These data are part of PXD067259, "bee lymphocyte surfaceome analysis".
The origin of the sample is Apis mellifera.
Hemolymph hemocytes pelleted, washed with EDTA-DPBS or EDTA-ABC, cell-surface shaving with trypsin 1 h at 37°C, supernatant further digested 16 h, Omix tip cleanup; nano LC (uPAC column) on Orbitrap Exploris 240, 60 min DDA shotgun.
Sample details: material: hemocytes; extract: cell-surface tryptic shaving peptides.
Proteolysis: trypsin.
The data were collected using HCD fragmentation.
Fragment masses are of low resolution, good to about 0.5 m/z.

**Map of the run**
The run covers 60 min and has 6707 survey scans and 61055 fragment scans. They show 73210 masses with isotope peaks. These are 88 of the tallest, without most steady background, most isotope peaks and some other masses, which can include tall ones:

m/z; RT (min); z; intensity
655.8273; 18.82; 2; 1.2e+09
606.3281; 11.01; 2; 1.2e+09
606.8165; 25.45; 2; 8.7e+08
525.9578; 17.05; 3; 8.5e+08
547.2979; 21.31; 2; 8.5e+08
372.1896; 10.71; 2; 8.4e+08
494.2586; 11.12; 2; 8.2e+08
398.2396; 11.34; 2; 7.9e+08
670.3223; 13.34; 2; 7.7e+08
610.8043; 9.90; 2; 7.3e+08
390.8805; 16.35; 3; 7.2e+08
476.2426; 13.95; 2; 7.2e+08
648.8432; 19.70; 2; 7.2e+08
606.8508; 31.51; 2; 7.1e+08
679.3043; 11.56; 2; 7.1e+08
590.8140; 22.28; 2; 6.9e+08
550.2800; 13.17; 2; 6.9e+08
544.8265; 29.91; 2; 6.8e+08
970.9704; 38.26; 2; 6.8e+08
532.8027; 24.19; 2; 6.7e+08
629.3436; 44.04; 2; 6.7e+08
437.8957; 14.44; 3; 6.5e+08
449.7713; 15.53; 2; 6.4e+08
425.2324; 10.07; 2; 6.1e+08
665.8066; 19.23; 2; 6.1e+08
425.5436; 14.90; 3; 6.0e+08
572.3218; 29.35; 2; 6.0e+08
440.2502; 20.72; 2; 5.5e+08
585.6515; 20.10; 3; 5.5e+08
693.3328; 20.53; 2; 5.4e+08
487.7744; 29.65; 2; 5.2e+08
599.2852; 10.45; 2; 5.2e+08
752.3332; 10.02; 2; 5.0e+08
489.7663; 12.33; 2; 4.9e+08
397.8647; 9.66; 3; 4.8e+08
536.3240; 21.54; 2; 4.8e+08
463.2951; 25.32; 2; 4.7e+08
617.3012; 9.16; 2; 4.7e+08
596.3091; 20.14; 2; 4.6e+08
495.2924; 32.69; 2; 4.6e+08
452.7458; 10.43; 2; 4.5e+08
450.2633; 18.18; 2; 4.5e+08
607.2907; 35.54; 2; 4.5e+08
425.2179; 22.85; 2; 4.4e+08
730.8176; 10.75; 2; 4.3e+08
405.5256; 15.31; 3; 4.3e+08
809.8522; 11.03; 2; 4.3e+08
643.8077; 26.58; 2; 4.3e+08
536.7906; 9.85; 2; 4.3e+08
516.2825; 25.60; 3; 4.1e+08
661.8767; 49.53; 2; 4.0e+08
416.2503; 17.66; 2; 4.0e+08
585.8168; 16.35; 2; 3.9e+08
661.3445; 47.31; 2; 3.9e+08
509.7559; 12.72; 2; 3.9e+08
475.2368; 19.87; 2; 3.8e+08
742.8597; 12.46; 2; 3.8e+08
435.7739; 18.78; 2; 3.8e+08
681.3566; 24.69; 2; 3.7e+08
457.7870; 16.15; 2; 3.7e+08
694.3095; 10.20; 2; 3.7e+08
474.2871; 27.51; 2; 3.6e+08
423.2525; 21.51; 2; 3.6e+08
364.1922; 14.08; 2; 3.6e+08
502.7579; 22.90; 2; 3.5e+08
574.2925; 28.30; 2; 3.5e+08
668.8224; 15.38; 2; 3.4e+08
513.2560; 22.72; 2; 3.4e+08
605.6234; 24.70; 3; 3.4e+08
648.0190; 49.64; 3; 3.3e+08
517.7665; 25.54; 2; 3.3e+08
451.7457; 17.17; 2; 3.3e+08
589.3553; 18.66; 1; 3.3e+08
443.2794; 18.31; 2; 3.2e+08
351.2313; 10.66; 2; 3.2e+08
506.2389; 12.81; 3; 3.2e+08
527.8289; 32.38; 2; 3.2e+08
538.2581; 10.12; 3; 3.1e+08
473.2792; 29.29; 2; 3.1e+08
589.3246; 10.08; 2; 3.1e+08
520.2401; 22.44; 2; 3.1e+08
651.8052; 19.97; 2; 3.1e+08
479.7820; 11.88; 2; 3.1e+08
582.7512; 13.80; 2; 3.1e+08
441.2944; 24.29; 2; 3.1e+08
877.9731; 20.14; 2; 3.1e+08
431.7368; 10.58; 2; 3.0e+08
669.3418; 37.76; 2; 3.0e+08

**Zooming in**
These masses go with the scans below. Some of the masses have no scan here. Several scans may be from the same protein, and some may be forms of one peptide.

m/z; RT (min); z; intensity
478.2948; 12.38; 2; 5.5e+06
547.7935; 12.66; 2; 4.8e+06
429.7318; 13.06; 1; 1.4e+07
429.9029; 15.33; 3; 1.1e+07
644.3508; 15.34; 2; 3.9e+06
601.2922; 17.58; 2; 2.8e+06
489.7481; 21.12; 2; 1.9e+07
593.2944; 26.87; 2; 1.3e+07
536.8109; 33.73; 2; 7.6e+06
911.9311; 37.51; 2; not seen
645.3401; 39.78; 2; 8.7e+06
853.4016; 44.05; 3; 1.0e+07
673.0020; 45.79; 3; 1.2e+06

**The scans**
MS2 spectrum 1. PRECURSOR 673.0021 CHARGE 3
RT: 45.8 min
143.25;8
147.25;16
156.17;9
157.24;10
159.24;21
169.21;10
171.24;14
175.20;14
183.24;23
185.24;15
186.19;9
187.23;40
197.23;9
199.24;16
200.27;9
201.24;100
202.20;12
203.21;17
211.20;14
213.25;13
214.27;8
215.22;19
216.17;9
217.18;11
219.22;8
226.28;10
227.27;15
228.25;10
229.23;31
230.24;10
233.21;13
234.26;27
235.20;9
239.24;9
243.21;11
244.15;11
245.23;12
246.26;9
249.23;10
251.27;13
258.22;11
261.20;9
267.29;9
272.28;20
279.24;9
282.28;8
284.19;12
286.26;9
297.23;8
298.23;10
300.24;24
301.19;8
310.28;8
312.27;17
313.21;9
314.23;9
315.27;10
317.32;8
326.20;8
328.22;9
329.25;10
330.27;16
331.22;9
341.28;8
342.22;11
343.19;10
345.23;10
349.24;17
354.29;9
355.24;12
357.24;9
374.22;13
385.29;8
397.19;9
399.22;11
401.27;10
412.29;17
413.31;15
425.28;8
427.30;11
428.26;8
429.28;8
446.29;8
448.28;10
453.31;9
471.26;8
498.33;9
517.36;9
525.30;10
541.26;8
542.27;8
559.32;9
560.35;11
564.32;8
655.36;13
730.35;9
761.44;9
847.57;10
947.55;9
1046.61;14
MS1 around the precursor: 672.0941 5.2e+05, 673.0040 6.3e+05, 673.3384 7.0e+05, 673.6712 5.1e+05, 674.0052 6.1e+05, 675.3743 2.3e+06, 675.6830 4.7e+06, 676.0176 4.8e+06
Hits: {"DITIDPITHDVYWVDSK": "confident, 99%"}
Marked peaks: 147.25 y1, 234.26 y2, 349.24 y3, 448.28 y4, 229.23 b2, 330.27 b3, 655.36 b6, 217.18 y2-NH3, 211.20 b2-H2O, 312.27 b3-H2O, 425.28 b4-H2O, 201.24 a2, 159.24 imm W

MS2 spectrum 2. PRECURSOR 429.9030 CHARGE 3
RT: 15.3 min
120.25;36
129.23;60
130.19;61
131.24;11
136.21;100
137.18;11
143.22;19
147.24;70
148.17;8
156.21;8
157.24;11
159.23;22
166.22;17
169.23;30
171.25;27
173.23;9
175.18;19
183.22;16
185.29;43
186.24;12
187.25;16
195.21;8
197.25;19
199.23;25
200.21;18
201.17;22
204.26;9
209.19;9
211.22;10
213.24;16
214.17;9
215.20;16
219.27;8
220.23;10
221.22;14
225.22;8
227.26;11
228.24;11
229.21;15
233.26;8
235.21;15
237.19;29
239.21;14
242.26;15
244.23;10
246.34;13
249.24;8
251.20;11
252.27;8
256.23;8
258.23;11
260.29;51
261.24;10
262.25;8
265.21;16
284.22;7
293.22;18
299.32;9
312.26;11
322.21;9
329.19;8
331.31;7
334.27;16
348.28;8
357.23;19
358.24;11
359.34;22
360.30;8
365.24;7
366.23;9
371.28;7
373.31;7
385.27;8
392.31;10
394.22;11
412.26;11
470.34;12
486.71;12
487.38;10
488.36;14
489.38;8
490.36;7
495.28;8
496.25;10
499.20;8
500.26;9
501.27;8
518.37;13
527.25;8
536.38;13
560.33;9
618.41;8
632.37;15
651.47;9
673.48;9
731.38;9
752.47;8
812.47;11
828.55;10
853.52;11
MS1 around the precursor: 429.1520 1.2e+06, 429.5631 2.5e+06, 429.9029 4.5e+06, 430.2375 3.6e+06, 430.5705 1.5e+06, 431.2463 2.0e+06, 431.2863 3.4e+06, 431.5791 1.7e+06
Hits: {"TPVHTTYEVLK": "confident, 99%"}
Marked peaks: 147.24 y1, 260.29 y2, 359.34 y3, 488.36 y4, 651.47 y5, 752.47 y6, 853.52 y7, 199.23 b2, 536.38 b5, 129.23 y1-H2O, 136.21 imm Y

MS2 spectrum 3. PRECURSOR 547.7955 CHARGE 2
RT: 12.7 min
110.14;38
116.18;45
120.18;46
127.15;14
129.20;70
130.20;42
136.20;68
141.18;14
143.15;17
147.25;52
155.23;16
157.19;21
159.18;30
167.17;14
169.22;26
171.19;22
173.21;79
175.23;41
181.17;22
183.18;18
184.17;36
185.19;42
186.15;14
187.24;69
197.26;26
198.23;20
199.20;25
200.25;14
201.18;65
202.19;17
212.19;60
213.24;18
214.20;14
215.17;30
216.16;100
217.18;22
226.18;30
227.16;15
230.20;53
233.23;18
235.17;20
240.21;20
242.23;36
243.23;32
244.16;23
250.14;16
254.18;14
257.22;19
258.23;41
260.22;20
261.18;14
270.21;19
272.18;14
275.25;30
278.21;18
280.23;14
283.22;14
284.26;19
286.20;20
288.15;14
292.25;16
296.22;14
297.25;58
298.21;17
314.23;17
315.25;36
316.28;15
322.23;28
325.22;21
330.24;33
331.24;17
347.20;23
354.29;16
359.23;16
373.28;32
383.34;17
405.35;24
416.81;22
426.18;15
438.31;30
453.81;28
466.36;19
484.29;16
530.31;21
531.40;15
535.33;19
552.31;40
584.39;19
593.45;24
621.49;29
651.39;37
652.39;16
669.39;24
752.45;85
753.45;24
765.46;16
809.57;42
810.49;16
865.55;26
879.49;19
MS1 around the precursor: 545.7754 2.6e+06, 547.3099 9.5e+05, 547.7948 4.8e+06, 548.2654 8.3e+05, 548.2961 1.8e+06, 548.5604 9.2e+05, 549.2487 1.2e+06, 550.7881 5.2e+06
Hits: {"AGTLTVNYQK": "confident, 99%"}
Marked peaks: 147.25 y1, 275.25 y2, 438.31 y3, 552.31 y4, 651.39 y5, 752.45 y6, 865.55 y7, 230.20 b3, 257.22 y2-H2O, 535.33 y4-NH3, 212.19 b3-H2O, 325.22 b4-H2O, 129.20 b2 or y1-H2O, 136.20 imm Y, 652.39 y5 M+1, 753.45 y6 M+1

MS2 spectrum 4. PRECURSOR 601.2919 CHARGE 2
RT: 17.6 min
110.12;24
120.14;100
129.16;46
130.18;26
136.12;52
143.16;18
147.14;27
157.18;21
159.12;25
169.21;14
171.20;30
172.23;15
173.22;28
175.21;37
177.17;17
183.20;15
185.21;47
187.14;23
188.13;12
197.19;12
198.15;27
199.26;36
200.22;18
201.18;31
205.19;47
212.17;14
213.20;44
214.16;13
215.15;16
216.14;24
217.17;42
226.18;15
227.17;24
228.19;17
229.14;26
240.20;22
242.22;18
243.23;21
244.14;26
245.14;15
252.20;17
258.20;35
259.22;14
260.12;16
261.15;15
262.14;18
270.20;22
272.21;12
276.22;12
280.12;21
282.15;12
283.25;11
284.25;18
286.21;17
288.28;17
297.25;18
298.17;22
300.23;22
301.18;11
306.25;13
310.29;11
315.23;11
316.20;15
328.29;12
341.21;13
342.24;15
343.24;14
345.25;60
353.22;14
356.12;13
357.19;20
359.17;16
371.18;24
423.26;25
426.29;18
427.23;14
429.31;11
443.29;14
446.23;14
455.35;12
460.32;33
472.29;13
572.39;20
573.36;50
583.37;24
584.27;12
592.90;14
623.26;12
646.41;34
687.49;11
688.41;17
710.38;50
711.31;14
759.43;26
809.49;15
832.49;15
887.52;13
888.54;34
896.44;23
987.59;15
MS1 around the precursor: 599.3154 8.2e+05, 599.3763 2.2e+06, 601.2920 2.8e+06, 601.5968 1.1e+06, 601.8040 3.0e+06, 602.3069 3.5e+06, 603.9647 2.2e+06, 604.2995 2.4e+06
Hits: {"FGTSVSSLM[Oxidation]EK": "confident, 99%"}
Marked peaks: 147.14 y1, 276.22 y2, 423.26 y3, 623.26 y5, 710.38 y6, 809.49 y7, 896.44 y8, 205.19 b2, 306.25 b3, 129.16 y1-H2O, 187.14 b2-H2O, 288.28 b3-H2O, 177.17 a2, 711.31 y6 M+1

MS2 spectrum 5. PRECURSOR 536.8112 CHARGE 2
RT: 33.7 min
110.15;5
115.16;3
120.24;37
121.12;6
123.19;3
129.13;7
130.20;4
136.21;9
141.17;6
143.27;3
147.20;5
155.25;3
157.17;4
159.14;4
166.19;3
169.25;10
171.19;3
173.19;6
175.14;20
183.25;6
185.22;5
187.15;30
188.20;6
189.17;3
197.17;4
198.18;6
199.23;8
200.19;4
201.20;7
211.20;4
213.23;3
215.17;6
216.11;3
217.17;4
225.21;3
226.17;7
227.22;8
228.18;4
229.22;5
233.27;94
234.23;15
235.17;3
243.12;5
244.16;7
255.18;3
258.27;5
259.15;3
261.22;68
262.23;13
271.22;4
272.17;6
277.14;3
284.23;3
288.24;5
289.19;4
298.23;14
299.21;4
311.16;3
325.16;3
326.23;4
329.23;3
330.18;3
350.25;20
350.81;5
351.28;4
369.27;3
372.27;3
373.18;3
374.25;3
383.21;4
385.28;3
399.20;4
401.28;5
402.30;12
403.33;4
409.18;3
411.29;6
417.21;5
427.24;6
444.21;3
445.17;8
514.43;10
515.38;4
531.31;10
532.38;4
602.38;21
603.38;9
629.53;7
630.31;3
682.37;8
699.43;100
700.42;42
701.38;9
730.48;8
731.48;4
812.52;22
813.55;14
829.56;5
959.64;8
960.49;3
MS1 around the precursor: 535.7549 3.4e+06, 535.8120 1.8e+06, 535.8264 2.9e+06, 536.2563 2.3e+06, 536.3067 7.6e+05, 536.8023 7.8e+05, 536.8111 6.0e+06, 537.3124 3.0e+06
Hits: {"IFLPAELNR": "confident, 99%"}
Marked peaks: 175.14 y1, 289.19 y2, 402.30 y3, 531.31 y4, 602.38 y5, 699.43 y6, 350.25 y6^2, 812.52 y7, 959.64 y8, 261.22 b2, 374.25 b3, 157.17 y1-H2O, 271.22 y2-H2O, 272.17 y2-NH3, 385.28 y3-NH3, 682.37 y6-NH3, 243.12 b2-H2O, 233.27 a2, 514.43 a5, 120.24 imm F, 403.33 y3 M+1, 532.38 y4 M+1, 603.38 y5 M+1, 700.42 y6 M+1, 813.55 y7 M+1, 960.49 y8 M+1

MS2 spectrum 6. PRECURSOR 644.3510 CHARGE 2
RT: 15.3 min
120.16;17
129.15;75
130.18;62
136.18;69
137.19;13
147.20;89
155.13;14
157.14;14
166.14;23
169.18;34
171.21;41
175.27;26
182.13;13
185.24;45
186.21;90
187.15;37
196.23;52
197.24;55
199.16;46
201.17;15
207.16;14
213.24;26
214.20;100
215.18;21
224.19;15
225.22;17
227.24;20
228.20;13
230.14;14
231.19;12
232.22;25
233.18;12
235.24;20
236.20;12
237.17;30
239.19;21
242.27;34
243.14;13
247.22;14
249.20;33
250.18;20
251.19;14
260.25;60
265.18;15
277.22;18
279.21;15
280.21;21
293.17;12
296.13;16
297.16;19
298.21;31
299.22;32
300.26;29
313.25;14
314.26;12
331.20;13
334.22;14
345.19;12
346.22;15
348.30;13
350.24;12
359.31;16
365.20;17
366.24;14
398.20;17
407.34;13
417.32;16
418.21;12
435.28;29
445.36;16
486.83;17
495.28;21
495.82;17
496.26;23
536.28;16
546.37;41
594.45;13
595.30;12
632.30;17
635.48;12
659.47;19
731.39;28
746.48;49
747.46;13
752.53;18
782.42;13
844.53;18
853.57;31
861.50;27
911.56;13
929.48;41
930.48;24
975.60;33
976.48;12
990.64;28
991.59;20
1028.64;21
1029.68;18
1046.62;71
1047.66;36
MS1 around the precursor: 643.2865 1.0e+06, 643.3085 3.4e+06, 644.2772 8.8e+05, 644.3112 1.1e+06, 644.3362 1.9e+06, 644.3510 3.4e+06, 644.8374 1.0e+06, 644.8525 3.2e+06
The same neutral mass as scan 2, in a different charge state and at about the same time. The peaks in common include scan 2's b2, b5, y1, y2, y3, y6 and y7.
Hits: {"TPVHTTYEVLK": "confident, 99%"}
Marked peaks: 147.20 y1, 260.25 y2, 359.31 y3, 752.53 y6, 853.57 y7, 990.64 y8, 495.82 y8^2, 199.16 b2, 298.21 b3, 435.28 b4, 536.28 b5, 929.48 b8, 1028.64 b9, 129.15 y1-H2O, 242.27 y2-H2O, 280.21 b3-H2O, 417.32 b4-H2O, 782.42 b7-H2O, 171.21 a2, 407.34 a4, 635.48 precursor-H2O^2, 136.18 imm Y, 930.48 b8 M+1, 991.59 y8 M+1

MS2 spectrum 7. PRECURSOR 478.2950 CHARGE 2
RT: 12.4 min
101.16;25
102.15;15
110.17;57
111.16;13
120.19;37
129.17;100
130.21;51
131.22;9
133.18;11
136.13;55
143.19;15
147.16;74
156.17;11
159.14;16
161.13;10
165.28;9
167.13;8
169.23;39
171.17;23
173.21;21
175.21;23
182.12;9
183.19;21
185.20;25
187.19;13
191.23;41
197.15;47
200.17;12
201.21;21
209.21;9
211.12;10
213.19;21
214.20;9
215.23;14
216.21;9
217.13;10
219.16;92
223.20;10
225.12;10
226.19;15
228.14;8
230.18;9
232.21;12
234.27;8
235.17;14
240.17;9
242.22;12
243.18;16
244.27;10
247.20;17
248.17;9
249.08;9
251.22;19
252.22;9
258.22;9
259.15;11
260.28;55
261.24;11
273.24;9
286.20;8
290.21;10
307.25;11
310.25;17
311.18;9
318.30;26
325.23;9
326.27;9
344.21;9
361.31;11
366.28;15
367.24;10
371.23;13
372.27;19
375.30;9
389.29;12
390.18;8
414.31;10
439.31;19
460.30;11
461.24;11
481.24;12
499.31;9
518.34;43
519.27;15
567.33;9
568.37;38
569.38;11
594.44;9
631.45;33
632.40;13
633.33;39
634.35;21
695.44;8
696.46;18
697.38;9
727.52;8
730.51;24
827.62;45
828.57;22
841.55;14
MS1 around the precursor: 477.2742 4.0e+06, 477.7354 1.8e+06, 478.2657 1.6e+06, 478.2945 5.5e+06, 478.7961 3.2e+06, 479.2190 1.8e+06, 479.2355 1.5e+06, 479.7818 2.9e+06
Hits: {"KPVIEEIK": "confident, 99%"}
Marked peaks: 147.16 y1, 260.28 y2, 389.29 y3, 518.34 y4, 631.45 y5, 730.51 y6, 827.62 y7, 226.19 b2, 325.23 b3, 567.33 b5, 696.46 b6, 129.17 y1-H2O, 242.22 y2-H2O, 372.27 y3-NH3, 209.21 b2-NH3, 307.25 b3-H2O, 101.16 a1, 519.27 y4 M+1, 632.40 y5 M+1, 697.38 b6 M+1, 828.57 y7 M+1

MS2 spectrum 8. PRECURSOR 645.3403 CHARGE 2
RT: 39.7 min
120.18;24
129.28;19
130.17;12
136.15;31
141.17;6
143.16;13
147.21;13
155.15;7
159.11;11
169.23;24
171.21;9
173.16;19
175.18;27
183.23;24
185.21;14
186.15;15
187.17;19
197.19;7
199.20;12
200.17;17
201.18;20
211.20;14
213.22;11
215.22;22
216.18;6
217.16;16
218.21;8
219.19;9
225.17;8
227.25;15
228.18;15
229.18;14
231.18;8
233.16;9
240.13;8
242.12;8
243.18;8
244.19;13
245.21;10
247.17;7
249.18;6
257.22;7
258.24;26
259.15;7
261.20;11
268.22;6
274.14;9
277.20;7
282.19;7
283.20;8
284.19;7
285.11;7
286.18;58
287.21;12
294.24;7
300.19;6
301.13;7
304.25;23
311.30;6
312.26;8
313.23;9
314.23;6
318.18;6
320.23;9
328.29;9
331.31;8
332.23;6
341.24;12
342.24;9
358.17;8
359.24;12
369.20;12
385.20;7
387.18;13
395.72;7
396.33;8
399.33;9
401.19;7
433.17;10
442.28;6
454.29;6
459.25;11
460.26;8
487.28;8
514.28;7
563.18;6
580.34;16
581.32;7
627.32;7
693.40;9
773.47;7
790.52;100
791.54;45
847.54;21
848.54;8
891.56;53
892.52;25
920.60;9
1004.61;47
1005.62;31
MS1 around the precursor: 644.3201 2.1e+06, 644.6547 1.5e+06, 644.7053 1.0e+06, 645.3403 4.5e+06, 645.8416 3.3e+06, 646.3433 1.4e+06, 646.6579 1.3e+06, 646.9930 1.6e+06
Hits: {"DGIITPIFEER": "confident, 99%"}
Marked peaks: 175.18 y1, 304.25 y2, 433.17 y3, 580.34 y4, 693.40 y5, 790.52 y6, 891.56 y7, 1004.61 y8, 173.16 b2, 286.18 b3, 399.33 b4, 773.47 y6-NH3, 155.15 b2-H2O, 268.22 b3-H2O, 258.24 a3, 120.18 imm F, 581.32 y4 M+1, 791.54 y6 M+1, 892.52 y7 M+1, 1005.62 y8 M+1

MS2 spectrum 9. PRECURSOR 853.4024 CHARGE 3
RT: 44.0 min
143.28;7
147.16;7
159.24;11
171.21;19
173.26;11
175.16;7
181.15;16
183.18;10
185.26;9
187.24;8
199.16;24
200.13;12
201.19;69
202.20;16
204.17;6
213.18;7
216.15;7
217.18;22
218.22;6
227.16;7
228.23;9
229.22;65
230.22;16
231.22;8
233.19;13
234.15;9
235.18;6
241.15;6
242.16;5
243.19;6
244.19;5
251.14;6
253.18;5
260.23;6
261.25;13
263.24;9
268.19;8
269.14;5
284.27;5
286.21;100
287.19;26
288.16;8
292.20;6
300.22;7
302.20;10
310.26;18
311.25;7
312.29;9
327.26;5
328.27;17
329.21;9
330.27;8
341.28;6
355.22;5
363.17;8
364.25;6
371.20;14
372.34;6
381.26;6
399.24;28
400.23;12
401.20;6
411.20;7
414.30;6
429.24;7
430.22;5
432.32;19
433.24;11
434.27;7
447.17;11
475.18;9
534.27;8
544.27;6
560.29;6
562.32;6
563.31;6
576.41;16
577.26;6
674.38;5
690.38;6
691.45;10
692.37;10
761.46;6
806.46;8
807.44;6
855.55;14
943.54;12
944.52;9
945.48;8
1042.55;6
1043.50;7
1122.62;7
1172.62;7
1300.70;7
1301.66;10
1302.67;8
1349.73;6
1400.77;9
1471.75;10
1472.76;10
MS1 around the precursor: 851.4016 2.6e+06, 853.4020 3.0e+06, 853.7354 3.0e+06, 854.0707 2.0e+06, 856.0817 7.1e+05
Hits: {"DLGLPTEAYQAVEEVHDDGSPTSK": "confident, 99%"}
Marked peaks: 147.16 y1, 432.32 y4, 260.23 y5^2, 576.41 y6, 691.45 y7, 806.46 y8, 943.54 y9, 1042.55 y10, 1300.70 y12, 229.22 b2, 286.21 b3, 399.24 b4, 414.30 y4-H2O, 674.38 y7-NH3, 268.19 b3-H2O, 381.26 b4-H2O, 201.19 a2, 577.26 y6 M+1

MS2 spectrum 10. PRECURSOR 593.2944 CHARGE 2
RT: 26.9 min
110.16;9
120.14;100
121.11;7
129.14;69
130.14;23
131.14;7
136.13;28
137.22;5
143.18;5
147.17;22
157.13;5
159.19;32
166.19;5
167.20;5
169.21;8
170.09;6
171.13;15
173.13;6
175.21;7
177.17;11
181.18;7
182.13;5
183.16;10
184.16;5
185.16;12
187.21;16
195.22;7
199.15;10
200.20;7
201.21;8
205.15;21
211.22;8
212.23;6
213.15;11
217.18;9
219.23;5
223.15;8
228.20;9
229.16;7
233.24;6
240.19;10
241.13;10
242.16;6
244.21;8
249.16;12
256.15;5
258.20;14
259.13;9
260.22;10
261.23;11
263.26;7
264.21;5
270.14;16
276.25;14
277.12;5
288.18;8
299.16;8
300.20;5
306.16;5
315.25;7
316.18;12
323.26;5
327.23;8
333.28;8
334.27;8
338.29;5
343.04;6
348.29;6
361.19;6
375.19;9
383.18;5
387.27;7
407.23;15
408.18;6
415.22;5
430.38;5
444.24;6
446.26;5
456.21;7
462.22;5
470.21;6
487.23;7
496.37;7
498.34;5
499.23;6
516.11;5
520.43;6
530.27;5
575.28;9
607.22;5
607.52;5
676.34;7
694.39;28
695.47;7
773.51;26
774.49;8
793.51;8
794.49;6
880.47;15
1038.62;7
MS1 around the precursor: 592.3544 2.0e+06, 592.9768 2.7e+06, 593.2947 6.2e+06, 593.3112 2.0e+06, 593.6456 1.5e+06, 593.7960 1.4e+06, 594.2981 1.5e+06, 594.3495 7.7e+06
Against scan 4, this peptide measures about 16.00 Da lighter. The peaks in common include that scan's b2, b3, y1 and y2. Moved by the same mass: that scan's y3 to 407.23, y6 to 694.39, y7 to 793.51, y8 to 880.47.
Hits: {"FGTSVSSLMEK": "confident, 99%"}
Marked peaks: 147.17 y1, 276.25 y2, 407.23 y3, 694.39 y6, 793.51 y7, 880.47 y8, 1038.62 y10, 205.15 b2, 306.16 b3, 129.14 y1-H2O, 258.20 y2-H2O, 676.34 y6-H2O, 187.21 b2-H2O, 288.18 b3-H2O, 375.19 b4-H2O, 177.17 a2, 695.47 y6 M+1

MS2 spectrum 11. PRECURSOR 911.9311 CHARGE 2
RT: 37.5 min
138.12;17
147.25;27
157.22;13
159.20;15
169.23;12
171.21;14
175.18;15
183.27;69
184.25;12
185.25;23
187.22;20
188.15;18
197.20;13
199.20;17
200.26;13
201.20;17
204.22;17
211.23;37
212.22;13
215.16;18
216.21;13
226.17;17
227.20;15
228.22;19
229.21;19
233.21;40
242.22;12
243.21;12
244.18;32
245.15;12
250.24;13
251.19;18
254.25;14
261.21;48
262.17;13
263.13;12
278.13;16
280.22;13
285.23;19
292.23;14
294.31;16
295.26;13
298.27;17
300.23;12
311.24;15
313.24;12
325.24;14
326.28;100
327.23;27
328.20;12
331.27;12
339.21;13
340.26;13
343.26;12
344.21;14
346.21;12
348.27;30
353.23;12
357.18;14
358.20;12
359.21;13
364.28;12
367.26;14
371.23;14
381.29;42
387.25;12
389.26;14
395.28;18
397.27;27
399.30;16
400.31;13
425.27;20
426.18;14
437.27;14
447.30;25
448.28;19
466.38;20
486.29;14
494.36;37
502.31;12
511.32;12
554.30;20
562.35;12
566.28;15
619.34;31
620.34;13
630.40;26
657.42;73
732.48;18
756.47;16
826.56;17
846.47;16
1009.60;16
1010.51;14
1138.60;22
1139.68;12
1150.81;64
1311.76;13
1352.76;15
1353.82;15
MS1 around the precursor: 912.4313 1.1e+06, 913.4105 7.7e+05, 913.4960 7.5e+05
Hits: {"MEPLDVEYNLGDVSNK": "fairly confident, 90%"}
Marked peaks: 147.25 y1, 261.21 y2, 348.27 y3, 447.30 y4, 562.35 y5, 619.34 y6, 732.48 y7, 846.47 y8, 1009.60 y9, 1138.60 y10, 1352.76 y12, 358.20 b3, 244.18 y2-NH3, 340.26 b3-H2O, 233.21 a2, 657.42 a6, 243.21 y2-H2O or b2-H2O, 620.34 y6 M+1, 1139.68 y10 M+1, 1353.82 y12 M+1

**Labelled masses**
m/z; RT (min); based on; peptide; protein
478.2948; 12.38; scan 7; KPVIEEIK; SAP domain-containing ribonucleoprotein isoform X1 (A0A7M7R7U7)
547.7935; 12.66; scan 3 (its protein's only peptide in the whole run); AGTLTVNYQK; Pseudouridylate synthase RPUSD2 (A0A7M7LNW5) (rests on one peptide)
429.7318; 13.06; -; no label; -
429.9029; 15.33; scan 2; TPVHTTYEVLK; SAP domain-containing ribonucleoprotein isoform X1 (A0A7M7R7U7)
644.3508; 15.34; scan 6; TPVHTTYEVLK; SAP domain-containing ribonucleoprotein isoform X1 (A0A7M7R7U7)
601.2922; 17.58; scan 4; FGTSVSSLM[Oxidation]EK; SAP domain-containing ribonucleoprotein isoform X1 (A0A7M7R7U7)
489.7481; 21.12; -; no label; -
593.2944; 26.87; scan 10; FGTSVSSLMEK; SAP domain-containing ribonucleoprotein isoform X1 (A0A7M7R7U7)
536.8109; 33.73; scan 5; IFLPAELNR; Putative alpha-L-fucosidase (A0A7M7IKC6)
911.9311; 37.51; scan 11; MEPLDVEYNLGDVSNK; Low-density lipoprotein receptor-related protein 2 isoform X1 (A0A7M7MMM4)
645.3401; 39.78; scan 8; DGIITPIFEER; Putative alpha-L-fucosidase (A0A7M7IKC6)
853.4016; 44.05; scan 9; DLGLPTEAYQAVEEVHDDGSPTSK; 26S proteasome non-ATPase regulatory subunit 7 (A0A7M7R2P6)
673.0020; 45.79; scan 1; DITIDPITHDVYWVDSK; Low-density lipoprotein receptor-related protein 2 isoform X1 (A0A7M7MMM4)

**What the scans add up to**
- Scans 1 and 11: 2 peptides of Low-density lipoprotein receptor-related protein 2 isoform X1 (LOC552358, A0A7M7MMM4). These scans cover residues 2246-2262 and 4517-4532 of its 4608 residues.
- Scans 2, 4, 6, 7 and 10: 3 peptides of SAP domain-containing ribonucleoprotein isoform X1 (LOC551151, A0A7M7R7U7). These scans cover residues 108-115, 189-199 and 205-215 of its 248 residues.
- Scans 5 and 8: 2 peptides of Putative alpha-L-fucosidase (412394, A0A7M7IKC6). These scans cover residues 354-364 and 458-466 of its 476 residues.